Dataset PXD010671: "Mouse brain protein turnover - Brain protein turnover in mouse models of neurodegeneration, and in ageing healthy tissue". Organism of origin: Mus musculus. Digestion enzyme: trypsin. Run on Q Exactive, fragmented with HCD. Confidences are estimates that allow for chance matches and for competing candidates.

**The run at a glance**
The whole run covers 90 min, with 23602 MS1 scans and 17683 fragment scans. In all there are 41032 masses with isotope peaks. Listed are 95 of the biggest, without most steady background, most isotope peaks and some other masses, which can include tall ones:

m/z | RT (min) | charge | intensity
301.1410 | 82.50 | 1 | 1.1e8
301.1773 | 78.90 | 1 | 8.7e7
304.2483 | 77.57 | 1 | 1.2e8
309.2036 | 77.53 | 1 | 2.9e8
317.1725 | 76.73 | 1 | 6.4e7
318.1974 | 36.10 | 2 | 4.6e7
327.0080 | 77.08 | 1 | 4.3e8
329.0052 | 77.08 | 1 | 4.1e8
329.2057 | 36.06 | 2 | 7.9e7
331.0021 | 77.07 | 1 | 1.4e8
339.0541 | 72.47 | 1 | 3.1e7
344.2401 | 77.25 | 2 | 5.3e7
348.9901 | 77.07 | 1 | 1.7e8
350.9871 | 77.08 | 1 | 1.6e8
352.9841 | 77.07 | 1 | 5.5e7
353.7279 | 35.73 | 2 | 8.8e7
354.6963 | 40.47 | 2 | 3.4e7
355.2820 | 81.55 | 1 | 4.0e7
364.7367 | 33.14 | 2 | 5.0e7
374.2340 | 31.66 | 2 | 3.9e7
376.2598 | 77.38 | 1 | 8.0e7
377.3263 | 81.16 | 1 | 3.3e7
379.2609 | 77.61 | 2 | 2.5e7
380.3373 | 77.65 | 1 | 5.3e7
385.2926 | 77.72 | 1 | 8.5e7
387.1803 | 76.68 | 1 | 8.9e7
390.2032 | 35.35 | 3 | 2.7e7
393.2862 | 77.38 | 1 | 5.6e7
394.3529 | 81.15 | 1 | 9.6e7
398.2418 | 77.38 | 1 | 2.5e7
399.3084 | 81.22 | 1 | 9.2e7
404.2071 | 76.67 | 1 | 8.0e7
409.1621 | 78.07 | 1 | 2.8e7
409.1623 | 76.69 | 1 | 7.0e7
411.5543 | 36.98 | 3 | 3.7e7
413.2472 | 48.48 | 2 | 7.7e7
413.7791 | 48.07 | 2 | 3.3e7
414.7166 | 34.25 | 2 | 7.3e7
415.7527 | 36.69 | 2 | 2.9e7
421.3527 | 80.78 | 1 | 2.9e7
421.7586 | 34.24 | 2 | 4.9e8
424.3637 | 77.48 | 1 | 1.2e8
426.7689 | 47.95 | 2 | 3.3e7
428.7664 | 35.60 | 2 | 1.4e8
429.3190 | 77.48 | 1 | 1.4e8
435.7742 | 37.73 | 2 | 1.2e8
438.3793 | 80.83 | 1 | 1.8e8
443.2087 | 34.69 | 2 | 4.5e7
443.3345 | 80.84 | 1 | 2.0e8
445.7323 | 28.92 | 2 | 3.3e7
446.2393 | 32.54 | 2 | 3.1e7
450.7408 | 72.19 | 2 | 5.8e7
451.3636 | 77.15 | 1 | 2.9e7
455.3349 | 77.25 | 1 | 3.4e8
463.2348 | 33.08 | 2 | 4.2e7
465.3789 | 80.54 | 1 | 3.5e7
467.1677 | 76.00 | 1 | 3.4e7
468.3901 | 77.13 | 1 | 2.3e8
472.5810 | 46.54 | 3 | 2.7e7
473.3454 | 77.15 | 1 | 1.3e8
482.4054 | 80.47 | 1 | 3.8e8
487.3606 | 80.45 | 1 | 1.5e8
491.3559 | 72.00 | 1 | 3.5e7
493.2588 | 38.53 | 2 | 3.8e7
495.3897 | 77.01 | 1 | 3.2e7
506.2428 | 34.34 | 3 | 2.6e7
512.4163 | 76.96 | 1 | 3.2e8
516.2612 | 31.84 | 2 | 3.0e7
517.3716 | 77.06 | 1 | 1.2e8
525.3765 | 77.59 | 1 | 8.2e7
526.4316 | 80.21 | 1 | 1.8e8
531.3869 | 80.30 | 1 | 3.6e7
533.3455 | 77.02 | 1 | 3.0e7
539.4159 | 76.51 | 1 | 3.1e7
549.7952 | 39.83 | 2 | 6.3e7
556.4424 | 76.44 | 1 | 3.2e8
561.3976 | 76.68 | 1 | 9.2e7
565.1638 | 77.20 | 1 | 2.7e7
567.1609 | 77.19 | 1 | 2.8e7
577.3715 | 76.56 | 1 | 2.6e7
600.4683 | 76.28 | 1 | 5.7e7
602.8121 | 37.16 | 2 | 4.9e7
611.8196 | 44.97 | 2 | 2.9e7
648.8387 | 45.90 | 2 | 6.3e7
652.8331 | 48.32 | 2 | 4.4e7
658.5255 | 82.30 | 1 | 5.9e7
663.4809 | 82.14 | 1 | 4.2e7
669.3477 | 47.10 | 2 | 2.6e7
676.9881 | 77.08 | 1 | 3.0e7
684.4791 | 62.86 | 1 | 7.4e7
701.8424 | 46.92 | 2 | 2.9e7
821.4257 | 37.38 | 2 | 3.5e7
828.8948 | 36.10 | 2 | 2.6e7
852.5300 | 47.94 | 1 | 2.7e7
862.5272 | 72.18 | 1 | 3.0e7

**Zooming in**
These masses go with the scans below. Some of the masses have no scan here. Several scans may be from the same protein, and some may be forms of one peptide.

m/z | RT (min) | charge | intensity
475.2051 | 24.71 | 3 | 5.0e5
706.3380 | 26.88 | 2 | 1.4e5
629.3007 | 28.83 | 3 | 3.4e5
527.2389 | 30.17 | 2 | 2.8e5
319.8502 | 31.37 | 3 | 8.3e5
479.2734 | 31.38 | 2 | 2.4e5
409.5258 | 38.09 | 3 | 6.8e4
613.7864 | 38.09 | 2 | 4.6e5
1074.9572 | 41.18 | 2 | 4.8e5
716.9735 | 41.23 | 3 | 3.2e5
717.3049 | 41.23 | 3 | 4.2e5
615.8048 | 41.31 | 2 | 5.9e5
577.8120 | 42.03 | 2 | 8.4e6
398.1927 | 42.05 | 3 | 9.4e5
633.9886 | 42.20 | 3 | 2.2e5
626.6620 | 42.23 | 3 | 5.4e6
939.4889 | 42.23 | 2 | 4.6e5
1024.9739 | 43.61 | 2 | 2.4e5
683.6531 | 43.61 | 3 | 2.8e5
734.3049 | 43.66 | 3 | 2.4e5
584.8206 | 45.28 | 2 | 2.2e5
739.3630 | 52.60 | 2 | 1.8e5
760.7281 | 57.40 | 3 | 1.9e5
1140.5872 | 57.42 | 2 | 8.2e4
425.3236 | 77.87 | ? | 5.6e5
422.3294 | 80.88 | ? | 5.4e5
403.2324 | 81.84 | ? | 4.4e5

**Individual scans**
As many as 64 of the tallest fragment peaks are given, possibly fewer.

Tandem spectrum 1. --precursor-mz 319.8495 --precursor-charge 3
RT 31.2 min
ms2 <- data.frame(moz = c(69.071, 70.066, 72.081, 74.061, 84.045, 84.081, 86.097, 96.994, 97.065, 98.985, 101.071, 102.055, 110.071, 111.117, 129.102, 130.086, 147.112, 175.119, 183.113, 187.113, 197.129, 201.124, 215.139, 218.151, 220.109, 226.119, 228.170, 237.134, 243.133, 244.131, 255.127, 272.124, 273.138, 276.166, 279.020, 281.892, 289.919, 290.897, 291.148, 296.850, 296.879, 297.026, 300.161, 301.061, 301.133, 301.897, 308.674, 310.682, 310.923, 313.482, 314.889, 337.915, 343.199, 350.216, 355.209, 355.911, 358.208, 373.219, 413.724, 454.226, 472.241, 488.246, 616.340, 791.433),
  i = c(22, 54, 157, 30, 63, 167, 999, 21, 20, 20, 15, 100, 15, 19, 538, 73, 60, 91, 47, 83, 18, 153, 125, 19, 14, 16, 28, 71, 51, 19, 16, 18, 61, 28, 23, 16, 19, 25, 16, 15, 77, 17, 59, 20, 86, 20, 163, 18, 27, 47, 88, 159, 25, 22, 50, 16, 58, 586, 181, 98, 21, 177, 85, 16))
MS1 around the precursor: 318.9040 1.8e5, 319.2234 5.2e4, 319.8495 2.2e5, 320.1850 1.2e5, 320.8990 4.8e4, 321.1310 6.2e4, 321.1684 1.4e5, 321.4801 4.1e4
Match: LEVKDPTR
Probability: 0.99
Fragment assignments:
86.097 imm. L/I
373.219 y3
413.724 y7-18^2
488.246 y4
84.081 imm. K-17
308.674 y5^2
72.081 imm. V
215.139 a2
102.055 imm. E
175.119 y1
616.340 y5
187.113 y3^2
84.045 imm. E-18
300.161 y5-17^2
358.208 y6^2
70.066 imm. P
243.133 b2
355.209 y3-18
74.061 imm. T
228.170 int(VK)
276.166 y2
343.199 int(VKD)
472.241 int(EVKD)
244.131 int(KD)

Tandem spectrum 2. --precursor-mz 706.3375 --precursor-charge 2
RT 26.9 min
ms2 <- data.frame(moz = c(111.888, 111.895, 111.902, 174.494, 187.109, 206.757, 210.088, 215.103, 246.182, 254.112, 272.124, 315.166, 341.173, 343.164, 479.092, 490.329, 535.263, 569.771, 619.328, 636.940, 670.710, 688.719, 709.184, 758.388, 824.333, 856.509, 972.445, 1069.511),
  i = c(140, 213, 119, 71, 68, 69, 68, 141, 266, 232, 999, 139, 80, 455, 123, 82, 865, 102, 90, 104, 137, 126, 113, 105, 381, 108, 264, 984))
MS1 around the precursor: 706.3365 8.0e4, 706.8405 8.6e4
Match: [Delta:H(2)C(2)]-TSGAPPESNPSDVK
Probability: 0.40
Fragment assignments:
272.124 b3
1069.511 y10
535.263 y10^2
343.164 b4
246.182 y2
972.445 y9
254.112 b3-18
215.103 b2
315.166 a4
187.109 a2

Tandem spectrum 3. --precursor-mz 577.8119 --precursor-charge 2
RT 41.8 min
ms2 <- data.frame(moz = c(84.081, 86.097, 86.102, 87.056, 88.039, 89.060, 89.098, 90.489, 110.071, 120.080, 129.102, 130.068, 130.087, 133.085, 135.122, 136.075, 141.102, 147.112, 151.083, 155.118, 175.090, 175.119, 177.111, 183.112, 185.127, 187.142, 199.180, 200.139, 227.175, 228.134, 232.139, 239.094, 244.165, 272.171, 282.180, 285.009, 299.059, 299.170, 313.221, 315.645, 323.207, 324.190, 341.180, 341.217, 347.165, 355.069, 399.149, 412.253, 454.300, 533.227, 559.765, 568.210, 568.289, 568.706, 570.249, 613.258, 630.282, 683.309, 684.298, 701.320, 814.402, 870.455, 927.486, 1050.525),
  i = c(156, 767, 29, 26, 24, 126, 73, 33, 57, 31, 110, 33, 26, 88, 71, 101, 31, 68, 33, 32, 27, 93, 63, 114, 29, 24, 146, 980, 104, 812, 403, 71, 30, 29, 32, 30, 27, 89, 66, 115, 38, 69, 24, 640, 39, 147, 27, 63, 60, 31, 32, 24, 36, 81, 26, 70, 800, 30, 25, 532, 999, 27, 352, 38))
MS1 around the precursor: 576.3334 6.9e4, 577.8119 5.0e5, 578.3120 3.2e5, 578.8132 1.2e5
Match: NLILAPGEDGR
Probability: 0.99
Fragment assignments:
814.402 y8
200.139 a2
228.134 b2
630.282 y6
86.097 imm. L/I
341.217 b3
701.320 y7
232.139 y2
927.486 y9
199.180 int(LI-28)
315.645 y6^2
227.175 int(LI)
175.119 y1
613.258 y6-17
324.190 b3-17
313.221 a3
454.300 b4
347.165 y3
323.207 b3-18
282.180 int(LAP)
533.227 y5
683.309 y7-18
185.127 int(LA)
399.149 int(PGED)
87.056 a1
684.298 y7-17
88.039 imm. D

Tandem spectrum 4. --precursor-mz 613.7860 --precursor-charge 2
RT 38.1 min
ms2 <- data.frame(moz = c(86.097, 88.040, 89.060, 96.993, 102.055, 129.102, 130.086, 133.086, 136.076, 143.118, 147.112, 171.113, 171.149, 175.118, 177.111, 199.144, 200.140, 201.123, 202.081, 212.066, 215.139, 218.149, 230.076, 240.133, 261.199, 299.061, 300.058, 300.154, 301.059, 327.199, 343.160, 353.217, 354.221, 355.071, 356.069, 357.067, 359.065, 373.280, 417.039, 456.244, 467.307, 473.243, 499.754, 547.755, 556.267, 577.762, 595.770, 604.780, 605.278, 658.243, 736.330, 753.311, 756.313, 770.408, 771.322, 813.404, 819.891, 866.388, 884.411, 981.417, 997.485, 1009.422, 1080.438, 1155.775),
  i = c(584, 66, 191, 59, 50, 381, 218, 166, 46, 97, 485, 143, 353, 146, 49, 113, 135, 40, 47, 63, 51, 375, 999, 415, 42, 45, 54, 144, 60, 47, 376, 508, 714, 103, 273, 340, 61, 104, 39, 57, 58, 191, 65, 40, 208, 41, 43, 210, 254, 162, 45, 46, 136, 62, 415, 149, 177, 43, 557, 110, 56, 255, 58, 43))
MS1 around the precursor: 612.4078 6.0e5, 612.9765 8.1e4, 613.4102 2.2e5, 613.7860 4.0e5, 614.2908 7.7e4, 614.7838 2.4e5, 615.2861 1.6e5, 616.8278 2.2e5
Match: DNILIEC[Carbamidomethyl]EAK and a sodium ion in place of a proton (+21.982 Da), position not fixed by the fragments
Probability: 0.90
Fragment assignments:
230.076 b2
86.097 imm. L/I
884.411 y7
147.112 y1
771.322 y6
129.102 y1-18
343.160 b3
218.149 y2
1009.422 b8
605.278 parent-17^2
130.086 y1-17
604.780 parent-18^2
556.267 y9^2
658.243 y5
200.140 y2-18
88.040 a1
212.066 b2-18
456.244 b4
102.055 imm. E
202.081 a2
753.311 y6-18
201.123 y2-17
547.755 y9-17^2

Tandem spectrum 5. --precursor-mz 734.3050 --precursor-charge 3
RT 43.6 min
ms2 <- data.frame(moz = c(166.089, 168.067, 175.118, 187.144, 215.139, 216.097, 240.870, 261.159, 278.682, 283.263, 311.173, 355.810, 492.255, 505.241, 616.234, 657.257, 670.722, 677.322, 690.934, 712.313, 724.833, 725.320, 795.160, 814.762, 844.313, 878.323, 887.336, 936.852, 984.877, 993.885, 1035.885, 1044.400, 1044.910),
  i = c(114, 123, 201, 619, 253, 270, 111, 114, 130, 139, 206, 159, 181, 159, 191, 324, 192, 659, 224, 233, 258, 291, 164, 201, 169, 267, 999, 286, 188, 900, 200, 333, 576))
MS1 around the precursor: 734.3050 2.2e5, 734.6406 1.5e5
Match: ITNVSEEDSGEYFC[Carbamidomethyl]LASNK with a calcium ion in place of two protons (+37.947 Da); the site is not settled
Probability: 0.40
Fragment assignments:
887.336 y15^2
993.885 y17^2
187.144 a2
1044.910 y18^2 M+1
1044.400 y18^2
657.257 y11^2
936.852 y16^2
216.097 int(TN)
878.323 y15-18^2
215.139 b2
311.173 b3-18
1035.885 y18-17^2
984.877 y17-18^2
261.159 y2

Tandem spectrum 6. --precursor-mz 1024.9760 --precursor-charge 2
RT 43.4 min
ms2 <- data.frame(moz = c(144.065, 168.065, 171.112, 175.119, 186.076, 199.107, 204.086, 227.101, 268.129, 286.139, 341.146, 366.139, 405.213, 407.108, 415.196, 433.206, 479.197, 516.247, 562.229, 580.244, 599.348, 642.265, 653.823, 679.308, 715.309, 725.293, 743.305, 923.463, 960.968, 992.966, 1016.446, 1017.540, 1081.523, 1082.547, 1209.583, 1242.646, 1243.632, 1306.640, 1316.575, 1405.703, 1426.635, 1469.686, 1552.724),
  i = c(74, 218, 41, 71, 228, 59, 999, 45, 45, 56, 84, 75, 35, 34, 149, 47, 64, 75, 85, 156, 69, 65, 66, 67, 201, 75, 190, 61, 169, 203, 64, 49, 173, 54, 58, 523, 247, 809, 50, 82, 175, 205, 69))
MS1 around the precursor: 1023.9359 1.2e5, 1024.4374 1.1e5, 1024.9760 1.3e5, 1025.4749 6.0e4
Match: TPSFM[Oxidation]YPQGTSSSQM[Oxidation]VLR
Probability: 0.99
Fragment assignments:
1306.640 y12
1242.646 y12-64
1469.686 y13
715.309 a6
743.305 b6
1081.523 y10
580.244 b5
415.196 b4-18
562.229 b5-18
1405.703 y13-64
725.293 b6-18
516.247 b5-64
175.119 y1
679.308 b6-64
653.823 y12^2
479.197 int(PSFM[Oxidation])
923.463 y8
199.107 b2
1209.583 y11
286.139 b3
433.206 b4
268.129 b3-18
171.112 a2
405.213 a4

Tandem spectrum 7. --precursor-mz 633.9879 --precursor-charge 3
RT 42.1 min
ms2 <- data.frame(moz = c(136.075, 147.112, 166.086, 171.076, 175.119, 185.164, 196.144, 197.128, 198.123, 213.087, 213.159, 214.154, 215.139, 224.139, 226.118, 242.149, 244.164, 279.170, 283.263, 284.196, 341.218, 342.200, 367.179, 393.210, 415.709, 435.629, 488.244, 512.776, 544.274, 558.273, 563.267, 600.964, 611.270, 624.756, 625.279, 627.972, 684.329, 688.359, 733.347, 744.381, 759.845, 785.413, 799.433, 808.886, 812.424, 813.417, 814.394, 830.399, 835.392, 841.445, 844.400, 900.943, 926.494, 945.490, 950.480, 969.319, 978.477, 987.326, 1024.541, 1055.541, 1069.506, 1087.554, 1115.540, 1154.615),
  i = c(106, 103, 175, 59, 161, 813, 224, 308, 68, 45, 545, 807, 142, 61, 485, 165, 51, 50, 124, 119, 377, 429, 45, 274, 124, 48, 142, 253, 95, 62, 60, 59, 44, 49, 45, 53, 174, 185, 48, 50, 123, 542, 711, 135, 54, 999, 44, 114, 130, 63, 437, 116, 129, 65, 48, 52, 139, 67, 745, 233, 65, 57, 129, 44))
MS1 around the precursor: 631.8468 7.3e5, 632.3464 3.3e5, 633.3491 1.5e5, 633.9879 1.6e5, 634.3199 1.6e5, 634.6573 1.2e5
Match: VIAVNEVGSSHPSLPSER and a sodium ion in place of a proton (+21.982 Da), position not fixed by the fragments
Probability: 0.40
Fragment assignments:
185.164 a2
213.159 b2
785.413 y7
844.400 y16^2
393.210 y7^2
688.359 y6
175.119 y1
488.244 y4
978.477 b10
808.886 y15^2
835.392 y16-18^2
1115.540 b11
284.196 b3
900.943 y17^2
558.273 b11^2
563.267 y16^3
600.964 y17^3
1087.554 a11
950.480 parent^2

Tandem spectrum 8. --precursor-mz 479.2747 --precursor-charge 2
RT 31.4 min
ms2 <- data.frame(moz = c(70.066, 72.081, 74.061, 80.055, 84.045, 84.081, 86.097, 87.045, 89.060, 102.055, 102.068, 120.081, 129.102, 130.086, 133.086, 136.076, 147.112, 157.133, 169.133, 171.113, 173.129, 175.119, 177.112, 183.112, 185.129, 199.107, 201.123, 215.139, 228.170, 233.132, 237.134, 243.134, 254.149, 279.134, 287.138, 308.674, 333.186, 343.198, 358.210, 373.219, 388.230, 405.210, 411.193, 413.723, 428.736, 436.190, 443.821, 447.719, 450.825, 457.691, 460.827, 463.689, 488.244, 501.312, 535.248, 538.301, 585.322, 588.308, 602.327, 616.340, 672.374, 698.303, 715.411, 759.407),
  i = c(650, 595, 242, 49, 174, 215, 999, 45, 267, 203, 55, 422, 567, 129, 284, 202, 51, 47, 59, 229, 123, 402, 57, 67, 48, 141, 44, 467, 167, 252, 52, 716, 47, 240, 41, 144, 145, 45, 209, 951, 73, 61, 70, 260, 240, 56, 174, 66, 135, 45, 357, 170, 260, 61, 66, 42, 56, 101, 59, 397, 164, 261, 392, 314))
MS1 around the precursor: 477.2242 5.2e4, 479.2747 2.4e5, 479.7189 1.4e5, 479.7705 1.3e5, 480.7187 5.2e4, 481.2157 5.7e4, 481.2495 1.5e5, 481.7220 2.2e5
Same neutral mass as scan 1, at another charge and at about the same time. The peaks in common include that scan's b2, y1, y3, y4, y5, y5^2 and y6^2.
Match: LEVKDPTR
Probability: 0.98
Fragment assignments:
86.097 imm. L/I
373.219 y3
243.134 b2
70.066 imm. P
72.081 imm. V
215.139 a2
175.119 y1
616.340 y5
715.411 y6
488.244 y4
413.723 y7-18^2
74.061 imm. T
84.081 imm. K-17
358.210 y6^2
102.055 imm. E
84.045 imm. E-18
228.170 int(VK)
308.674 y5^2
585.322 b5
343.198 int(VKD)
Another precursor seems to contribute: TPSGNLVNR, charge 2, m/z 479.26; its peaks: b2 199.107, y3 388.230, y4 501.312, y6 672.374, y7 759.407

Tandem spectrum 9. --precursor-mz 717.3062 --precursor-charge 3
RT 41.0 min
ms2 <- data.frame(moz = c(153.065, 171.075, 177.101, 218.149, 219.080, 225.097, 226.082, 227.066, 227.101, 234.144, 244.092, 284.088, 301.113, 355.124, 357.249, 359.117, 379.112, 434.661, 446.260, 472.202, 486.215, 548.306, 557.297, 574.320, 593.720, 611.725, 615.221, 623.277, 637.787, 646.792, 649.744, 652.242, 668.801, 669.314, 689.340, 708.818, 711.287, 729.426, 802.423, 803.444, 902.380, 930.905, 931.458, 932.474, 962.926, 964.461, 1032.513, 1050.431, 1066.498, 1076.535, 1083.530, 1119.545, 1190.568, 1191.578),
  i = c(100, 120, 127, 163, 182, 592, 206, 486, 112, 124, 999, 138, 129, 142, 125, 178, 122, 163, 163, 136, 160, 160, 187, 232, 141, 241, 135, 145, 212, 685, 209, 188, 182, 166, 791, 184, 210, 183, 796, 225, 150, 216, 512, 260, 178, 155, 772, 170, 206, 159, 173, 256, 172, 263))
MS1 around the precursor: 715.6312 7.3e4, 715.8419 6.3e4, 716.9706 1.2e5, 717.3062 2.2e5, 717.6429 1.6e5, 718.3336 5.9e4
Match: DQGSYTC[Carbamidomethyl]M[Oxidation]ASTELDQDLAK with an M+1 precursor
Probability: 0.99
Fragment assignments:
244.092 b2
802.423 y7
689.340 y6
1032.513 y9
931.458 y8
227.066 b2-17
1191.578 y11 M+1
1119.545 y10
574.320 y5
711.287 parent-17^3
226.082 b2-18
652.242 b6
557.297 y5-17
219.080 int(M[Oxidation]A)
359.117 int(DQD)
1190.568 y11
669.314 y12^2
218.149 y2
446.260 y4
486.215 int(ELDQ)
284.088 b3-17
472.202 int(LDQD)
301.113 b3

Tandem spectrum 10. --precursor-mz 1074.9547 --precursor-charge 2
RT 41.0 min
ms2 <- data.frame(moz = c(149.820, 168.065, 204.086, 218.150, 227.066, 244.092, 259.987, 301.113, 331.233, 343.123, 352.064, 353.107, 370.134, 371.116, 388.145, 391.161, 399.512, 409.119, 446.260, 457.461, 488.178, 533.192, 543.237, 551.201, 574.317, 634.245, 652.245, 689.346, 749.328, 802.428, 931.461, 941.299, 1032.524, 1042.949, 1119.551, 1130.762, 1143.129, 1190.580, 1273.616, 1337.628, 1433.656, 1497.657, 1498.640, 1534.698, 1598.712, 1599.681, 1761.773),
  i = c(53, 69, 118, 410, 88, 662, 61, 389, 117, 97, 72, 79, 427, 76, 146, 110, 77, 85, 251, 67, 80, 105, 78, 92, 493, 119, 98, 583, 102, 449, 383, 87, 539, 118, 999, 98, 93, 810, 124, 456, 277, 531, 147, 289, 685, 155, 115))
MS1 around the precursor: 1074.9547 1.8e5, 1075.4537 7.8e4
Match: DQGSYTC[Carbamidomethyl]M[Oxidation]ASTELDQDLAK
Probability: 0.99
Fragment assignments:
1119.551 y10
1190.580 y11
1598.712 y14
244.092 b2
689.346 y6
1032.524 y9
1497.657 y13
574.317 y5
1337.628 y12
802.428 y7
370.134 b4-18
218.150 y2
301.113 b3
931.461 y8
1534.698 y14-64
1433.656 y13-64
446.260 y4
388.145 b4
1273.616 y12-64
634.245 b6-18
1042.949 parent-64^2
331.233 y3
1761.773 y15
533.192 b5-18
749.328 y13^2
652.245 b6
551.201 b5
227.066 b2-17
941.299 b8-18
409.119 int(TC[Carbamidomethyl]M[Oxidation])
371.116 b4-17

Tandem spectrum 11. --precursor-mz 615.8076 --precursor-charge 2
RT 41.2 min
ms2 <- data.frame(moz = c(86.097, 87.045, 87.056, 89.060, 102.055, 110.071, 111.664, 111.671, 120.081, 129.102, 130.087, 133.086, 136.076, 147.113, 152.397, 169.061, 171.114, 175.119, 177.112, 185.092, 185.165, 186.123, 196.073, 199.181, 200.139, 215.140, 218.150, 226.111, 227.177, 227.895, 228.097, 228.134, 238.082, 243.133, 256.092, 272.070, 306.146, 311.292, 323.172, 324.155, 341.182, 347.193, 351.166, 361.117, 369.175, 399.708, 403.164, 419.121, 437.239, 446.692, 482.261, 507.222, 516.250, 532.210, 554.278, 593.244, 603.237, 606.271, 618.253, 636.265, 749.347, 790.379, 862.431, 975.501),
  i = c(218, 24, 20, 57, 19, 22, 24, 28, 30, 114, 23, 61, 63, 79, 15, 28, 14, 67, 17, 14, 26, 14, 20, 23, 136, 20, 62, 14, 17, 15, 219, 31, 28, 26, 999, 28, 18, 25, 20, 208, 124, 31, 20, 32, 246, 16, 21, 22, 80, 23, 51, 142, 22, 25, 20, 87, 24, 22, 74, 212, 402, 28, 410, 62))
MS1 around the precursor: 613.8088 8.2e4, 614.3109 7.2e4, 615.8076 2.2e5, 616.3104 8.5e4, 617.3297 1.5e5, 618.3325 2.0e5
Match: [Delta:H(2)C(2)]-DNILIEC[Carbamidomethyl]EAK
Probability: 0.85
Fragment assignments:
256.092 b2
862.431 y7
749.347 y6
369.175 b3
228.097 a2
86.097 imm. L/I
636.265 y5
507.222 y4
200.139 y2-18
341.182 a3
129.102 y1-18
147.113 y1
618.253 y5-18
218.150 y2
482.261 b4
361.117 int(C[Carbamidomethyl]EA)
228.134 int(NI)
347.193 y3
238.082 b2-18
243.133 int(IE)
532.210 int(IEC[Carbamidomethyl]E)
199.181 int(IL-28)
130.087 y1-17
419.121 int(EC[Carbamidomethyl]E)
516.250 int(LIEC[Carbamidomethyl])
403.164 int(IEC[Carbamidomethyl])
351.166 b3-18
215.140 int(IE-28)
87.056 imm. N
102.055 imm. E
227.177 int(IL)

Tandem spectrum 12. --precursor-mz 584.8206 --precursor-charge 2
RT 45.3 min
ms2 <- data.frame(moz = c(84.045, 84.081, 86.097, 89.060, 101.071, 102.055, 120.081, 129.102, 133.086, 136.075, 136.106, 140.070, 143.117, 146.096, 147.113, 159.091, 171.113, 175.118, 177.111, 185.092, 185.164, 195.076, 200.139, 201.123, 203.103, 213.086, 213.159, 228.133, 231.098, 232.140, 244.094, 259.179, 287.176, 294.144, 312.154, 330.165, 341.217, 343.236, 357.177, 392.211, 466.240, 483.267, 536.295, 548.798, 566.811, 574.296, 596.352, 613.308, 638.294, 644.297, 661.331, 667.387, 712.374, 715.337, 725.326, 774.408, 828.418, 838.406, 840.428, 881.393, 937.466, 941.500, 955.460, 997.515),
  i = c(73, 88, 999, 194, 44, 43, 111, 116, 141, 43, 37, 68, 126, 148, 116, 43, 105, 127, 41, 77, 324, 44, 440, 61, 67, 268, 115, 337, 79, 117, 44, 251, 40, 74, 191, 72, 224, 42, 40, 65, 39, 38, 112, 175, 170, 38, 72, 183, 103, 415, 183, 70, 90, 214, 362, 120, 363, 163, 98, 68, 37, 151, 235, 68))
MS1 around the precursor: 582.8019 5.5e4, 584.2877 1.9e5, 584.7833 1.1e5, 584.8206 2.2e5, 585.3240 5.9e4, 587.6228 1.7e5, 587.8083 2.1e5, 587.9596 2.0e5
Compared with scan 3, the neutral mass is about 14.02 Da heavier. Shared peaks include scan 3's b2, b3, y1 and y2. Moved by the same mass: scan 3's y6 to 644.297, y7 to 715.337, y8 to 828.418, y9 to 941.500.
Match: NLILAPGE[Methyl]DGR
Probability: 0.80
Alternative assignments: NLILAPGED[Methyl]GR, 0.05
Fragment assignments, taking the likeliest candidate:
86.097 imm. L/I
200.139 a2
644.297 y6
828.418 y8
228.133 b2
341.217 b3
715.337 y7
941.500 y9
175.118 y1
232.140 y2

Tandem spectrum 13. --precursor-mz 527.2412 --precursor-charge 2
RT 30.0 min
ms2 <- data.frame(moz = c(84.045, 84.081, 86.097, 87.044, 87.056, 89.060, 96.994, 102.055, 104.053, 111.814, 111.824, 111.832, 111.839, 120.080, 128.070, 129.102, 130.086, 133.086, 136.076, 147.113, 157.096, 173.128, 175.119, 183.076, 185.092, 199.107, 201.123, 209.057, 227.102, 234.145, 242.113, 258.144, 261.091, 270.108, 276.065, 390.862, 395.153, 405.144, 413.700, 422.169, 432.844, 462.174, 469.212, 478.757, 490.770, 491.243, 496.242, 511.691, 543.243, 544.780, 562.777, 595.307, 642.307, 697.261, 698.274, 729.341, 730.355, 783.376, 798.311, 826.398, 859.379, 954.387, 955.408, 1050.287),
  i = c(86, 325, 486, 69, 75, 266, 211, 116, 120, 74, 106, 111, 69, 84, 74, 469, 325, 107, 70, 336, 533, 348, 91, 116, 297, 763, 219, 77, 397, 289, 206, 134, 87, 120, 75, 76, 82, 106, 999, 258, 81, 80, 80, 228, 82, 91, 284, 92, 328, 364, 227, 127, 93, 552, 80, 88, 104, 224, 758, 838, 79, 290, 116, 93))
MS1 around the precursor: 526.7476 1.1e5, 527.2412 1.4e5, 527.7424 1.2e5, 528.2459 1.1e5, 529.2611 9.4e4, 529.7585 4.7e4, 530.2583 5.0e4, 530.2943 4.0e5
Match: VGVTGSMC[Carbamidomethyl]DK
Probability: 0.99
Fragment assignments:
798.311 y7
697.261 y6
157.096 b2
129.102 a2
147.113 y1
84.081 imm. K-17
130.086 y1-17
954.387 y9
422.169 y3
258.144 int(GVT)
104.053 imm. M
405.144 y3-17

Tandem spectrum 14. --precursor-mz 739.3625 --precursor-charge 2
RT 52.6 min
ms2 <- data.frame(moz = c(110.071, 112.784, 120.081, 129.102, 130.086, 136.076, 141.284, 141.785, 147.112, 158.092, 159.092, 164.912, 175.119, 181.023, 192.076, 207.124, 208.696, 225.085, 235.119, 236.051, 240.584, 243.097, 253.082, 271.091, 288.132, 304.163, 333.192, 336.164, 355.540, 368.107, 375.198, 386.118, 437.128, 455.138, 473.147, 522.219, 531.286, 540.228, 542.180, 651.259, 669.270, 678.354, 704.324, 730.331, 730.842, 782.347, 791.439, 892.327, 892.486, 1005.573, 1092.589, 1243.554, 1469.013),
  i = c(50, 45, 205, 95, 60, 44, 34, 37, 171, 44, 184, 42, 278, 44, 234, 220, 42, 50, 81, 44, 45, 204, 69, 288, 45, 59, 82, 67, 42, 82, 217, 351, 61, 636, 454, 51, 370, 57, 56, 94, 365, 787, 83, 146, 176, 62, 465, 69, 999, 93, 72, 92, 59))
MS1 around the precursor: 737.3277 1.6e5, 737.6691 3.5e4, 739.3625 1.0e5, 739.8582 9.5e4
Match: [Delta:H(2)C(2)]-EDDSLTIFGVAER
Probability: 0.90
Fragment assignments:
892.486 y8
678.354 y6
455.138 b4-18
791.439 y7
473.147 b4
531.286 y5
669.270 b6-18
386.118 b3
271.091 b2
175.119 y1
375.198 y3
120.081 imm. F
243.097 a2
730.842 parent-17^2
1005.573 y9
368.107 b3-18
1092.589 y10
253.082 b2-18
782.347 b7-18
304.163 y2
158.092 y1-17

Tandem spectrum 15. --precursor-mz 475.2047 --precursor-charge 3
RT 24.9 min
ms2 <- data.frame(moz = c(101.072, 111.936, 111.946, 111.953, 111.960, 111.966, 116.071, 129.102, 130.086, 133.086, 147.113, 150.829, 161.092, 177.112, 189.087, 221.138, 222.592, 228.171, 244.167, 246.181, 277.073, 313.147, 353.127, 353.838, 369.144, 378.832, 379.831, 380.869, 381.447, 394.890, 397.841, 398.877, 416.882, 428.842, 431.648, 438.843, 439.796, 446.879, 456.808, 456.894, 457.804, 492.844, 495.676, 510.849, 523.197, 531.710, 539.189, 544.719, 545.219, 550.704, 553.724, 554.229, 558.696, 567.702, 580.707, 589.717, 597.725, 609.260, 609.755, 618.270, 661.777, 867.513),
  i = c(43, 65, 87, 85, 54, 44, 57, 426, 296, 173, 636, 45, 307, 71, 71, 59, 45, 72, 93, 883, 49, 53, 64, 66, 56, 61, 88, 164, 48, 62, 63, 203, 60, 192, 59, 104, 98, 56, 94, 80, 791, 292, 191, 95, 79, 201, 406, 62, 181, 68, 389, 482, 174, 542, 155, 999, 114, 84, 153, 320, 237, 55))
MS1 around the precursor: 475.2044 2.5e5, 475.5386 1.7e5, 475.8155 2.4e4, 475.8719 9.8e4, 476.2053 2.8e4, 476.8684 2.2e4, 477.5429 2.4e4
Match: TSGAPPESNPSDVK with a calcium ion in place of two protons (+37.947 Da); the site is not settled
Probability: 0.40
Fragment assignments:
246.181 y2
147.113 y1
554.229 y10^2
129.102 y1-18
618.270 y12^2
161.092 a2
130.086 y1-17
661.777 y13^2
609.755 y12-17^2
609.260 y12-18^2
228.171 y2-18
189.087 b2

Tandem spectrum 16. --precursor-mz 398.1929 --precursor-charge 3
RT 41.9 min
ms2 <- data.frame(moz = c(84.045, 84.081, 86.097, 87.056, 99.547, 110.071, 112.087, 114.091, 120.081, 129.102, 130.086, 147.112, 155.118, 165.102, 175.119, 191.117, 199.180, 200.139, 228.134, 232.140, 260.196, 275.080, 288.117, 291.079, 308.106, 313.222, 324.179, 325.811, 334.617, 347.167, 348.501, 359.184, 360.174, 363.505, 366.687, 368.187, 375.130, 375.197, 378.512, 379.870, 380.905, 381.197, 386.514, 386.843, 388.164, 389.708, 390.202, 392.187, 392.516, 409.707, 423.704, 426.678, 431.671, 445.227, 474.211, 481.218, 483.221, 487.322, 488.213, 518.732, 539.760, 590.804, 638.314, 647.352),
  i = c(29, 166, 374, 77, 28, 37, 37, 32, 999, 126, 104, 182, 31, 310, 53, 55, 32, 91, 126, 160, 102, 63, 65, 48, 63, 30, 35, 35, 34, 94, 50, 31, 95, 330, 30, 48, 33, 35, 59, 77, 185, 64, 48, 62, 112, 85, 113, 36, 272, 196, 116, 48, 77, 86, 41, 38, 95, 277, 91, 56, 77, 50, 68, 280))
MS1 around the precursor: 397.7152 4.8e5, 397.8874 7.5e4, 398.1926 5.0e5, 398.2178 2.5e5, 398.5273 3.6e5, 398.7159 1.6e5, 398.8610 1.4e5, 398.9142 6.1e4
Compared with scan 3, the neutral mass is about 37.95 Da heavier. The peaks in common include scan 3's b2, y1, y2 and y3. Shifted by that mass, divided by the ion's charge: that scan's y6^2 to 334.617.
Match: NLILAPGEDGR with a calcium ion in place of two protons (+37.947 Da) (unlocalised)
Probability: 0.65
Fragment assignments:
86.097 imm. L/I
392.516 parent-17^3
232.140 y2
228.134 b2
483.221 y9^2
347.167 y3
200.139 a2
87.056 a1
539.760 y10^2
175.119 y1
426.678 y8^2
474.211 y9-18^2
112.087 imm. R-17
392.187 parent-18^3
334.617 y6^2
313.222 a3

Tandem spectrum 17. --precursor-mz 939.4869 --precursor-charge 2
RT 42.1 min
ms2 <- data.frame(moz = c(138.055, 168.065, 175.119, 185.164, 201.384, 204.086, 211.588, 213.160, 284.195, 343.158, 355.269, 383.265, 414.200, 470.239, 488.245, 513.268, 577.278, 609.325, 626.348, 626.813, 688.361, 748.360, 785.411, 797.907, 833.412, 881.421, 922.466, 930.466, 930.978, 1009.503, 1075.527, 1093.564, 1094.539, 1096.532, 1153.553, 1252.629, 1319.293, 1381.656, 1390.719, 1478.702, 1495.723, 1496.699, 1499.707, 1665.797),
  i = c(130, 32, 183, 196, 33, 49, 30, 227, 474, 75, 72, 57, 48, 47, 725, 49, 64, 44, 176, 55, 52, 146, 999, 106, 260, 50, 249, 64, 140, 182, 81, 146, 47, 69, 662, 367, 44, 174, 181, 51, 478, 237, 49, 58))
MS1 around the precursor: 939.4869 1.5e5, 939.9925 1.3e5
Match: VIAVNEVGSSHPSLPSER
Probability: 0.99
Fragment assignments:
785.411 y7
488.245 y4
1153.553 y11
1495.723 y14
284.195 b3
1252.629 y12
833.412 y16^2
922.466 y8
213.160 b2
185.164 a2
175.119 y1
1009.503 y9
1390.719 b14
626.348 b6
1381.656 y13
1093.564 b11
748.360 y14^2
930.978 parent-17^2
797.907 y15^2
343.158 int(VNE)
355.269 a4
1096.532 y10
577.278 y11^2
930.466 parent-18^2
1665.797 y16
383.265 b4
626.813 y12^2
688.361 y6
1478.702 y14-17
470.239 y4-18
609.325 b6-17

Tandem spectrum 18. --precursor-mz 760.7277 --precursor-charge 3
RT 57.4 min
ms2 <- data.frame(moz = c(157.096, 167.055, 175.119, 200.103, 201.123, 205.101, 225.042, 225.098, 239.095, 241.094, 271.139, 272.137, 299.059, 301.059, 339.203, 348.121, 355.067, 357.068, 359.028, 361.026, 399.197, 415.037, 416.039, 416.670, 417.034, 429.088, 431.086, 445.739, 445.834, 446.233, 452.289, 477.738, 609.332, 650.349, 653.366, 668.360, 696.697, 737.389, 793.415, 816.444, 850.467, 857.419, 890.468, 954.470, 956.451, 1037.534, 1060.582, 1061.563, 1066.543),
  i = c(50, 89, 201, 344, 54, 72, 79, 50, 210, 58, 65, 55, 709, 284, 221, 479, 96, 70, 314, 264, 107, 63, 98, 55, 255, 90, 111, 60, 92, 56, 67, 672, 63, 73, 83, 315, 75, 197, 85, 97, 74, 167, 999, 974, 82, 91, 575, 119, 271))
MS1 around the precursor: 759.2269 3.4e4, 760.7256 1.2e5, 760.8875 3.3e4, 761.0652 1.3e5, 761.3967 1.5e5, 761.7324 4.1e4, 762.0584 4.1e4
Match: AQAQPIQLTDLFPGM[Oxidation]TYTLR
Probability: 0.99
Fragment assignments:
890.468 y8-64
954.470 y8
477.738 y8^2
200.103 b2
668.360 int(PIQLTD)
1066.543 b10
339.203 int(QPI)
175.119 y1
737.389 b7
857.419 y7
399.197 b4
1037.534 y9-64
793.415 y7-64
653.366 y5
850.467 b8
271.139 b3
609.332 b6
445.739 y8-64^2

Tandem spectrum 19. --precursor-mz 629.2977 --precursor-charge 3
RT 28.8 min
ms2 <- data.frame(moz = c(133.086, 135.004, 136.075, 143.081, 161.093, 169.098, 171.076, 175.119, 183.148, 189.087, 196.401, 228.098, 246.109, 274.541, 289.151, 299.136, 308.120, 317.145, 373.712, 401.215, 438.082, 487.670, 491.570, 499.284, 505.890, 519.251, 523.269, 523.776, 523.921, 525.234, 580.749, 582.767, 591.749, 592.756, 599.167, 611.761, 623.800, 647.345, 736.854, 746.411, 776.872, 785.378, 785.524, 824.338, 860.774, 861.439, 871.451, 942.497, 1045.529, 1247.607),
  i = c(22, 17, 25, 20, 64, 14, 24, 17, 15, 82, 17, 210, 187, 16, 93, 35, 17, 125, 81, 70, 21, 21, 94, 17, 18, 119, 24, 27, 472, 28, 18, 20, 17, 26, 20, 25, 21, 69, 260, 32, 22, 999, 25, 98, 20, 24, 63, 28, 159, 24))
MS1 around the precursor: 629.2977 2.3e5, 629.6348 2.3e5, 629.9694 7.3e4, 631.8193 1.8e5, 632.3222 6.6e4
Match: TSGAPPESNPSDVKGEGTR
Probability: 0.99
Fragment assignments:
785.378 y15^2
736.854 y14^2
228.098 b3-18
246.109 b3
1045.529 y10
317.145 b4
519.251 y5
824.338 b9-17
289.151 a4
189.087 b2
373.712 y7^2
647.345 y6
161.093 a2
299.136 b4-18
746.411 y7
525.234 int(PPESN)
523.776 y10^2 M+1
523.269 y10^2
171.076 b2-18
861.439 y8
776.872 y15-17^2
623.800 y12^2
175.119 y1
169.098 int(AP)

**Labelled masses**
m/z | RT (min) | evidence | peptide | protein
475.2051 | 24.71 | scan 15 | TSGAPPESNPSDVK + a calcium ion in place of two protons (+37.947 Da) (site open) (only a guess) | Nfasc, if the peptide is right
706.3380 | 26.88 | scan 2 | [Delta:H(2)C(2)]-TSGAPPESNPSDVK (only a guess) | Nfasc, if the peptide is right
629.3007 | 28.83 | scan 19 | TSGAPPESNPSDVKGEGTR | Nfasc
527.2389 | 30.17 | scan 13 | VGVTGSMC[Carbamidomethyl]DK | Megf9
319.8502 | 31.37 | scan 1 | LEVKDPTR | Nfasc
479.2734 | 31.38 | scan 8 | LEVKDPTR | Nfasc
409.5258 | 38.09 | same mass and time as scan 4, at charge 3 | DNILIEC[Carbamidomethyl]EAK with a sodium ion in place of a proton (+21.982 Da); the site is not settled | Nfasc
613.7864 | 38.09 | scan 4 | DNILIEC[Carbamidomethyl]EAK, carrying a sodium ion in place of a proton (+21.982 Da) at an undetermined site | Nfasc
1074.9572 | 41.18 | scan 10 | DQGSYTC[Carbamidomethyl]M[Oxidation]ASTELDQDLAK | Nfasc
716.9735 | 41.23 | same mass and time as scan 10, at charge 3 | DQGSYTC[Carbamidomethyl]M[Oxidation]ASTELDQDLAK | Nfasc
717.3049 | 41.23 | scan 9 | DQGSYTC[Carbamidomethyl]M[Oxidation]ASTELDQDLAK with an M+1 precursor | Nfasc
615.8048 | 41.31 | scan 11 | [Delta:H(2)C(2)]-DNILIEC[Carbamidomethyl]EAK | Nfasc
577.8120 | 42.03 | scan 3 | NLILAPGEDGR | Nfasc
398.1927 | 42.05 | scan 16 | NLILAPGEDGR with a calcium ion in place of two protons (+37.947 Da); the site is not settled (uncertain) | Nfasc, if the peptide is right
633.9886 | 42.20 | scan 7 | VIAVNEVGSSHPSLPSER, carrying a sodium ion in place of a proton (+21.982 Da) at an undetermined site (only a guess) | Nfasc, if the peptide is right
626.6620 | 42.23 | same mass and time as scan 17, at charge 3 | VIAVNEVGSSHPSLPSER | Nfasc
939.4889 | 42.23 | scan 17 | VIAVNEVGSSHPSLPSER | Nfasc
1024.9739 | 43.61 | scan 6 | TPSFM[Oxidation]YPQGTSSSQM[Oxidation]VLR | Nfasc
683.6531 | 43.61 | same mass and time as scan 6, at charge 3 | TPSFM[Oxidation]YPQGTSSSQM[Oxidation]VLR | Nfasc
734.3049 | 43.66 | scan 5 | ITNVSEEDSGEYFC[Carbamidomethyl]LASNK plus a calcium ion in place of two protons (+37.947 Da), site not determined (only a guess) | Nfasc, if the peptide is right
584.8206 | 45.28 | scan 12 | NLILAPGE[Methyl]DGR (site uncertain) | Nfasc
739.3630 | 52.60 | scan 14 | [Delta:H(2)C(2)]-EDDSLTIFGVAER | Nfasc
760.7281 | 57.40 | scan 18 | AQAQPIQLTDLFPGM[Oxidation]TYTLR | Nfasc
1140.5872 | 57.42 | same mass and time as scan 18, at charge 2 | AQAQPIQLTDLFPGM[Oxidation]TYTLR | Nfasc
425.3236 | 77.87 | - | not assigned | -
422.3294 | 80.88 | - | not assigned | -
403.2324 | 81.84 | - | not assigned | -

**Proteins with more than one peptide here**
- Scans 1, 3, 4, 6, 8, 9, 10, 11, 12, 14, 17, 18 and 19: 9 peptides of Neurofascin (Nfasc, Q810U3). These scans cover residues 57-66, 243-260, 345-355, 516-523, 573-604, 702-719, 722-740 and 1057-1076 of its 1240 residues. Scans 2, 5, 7, 15 and 16 may belong here too.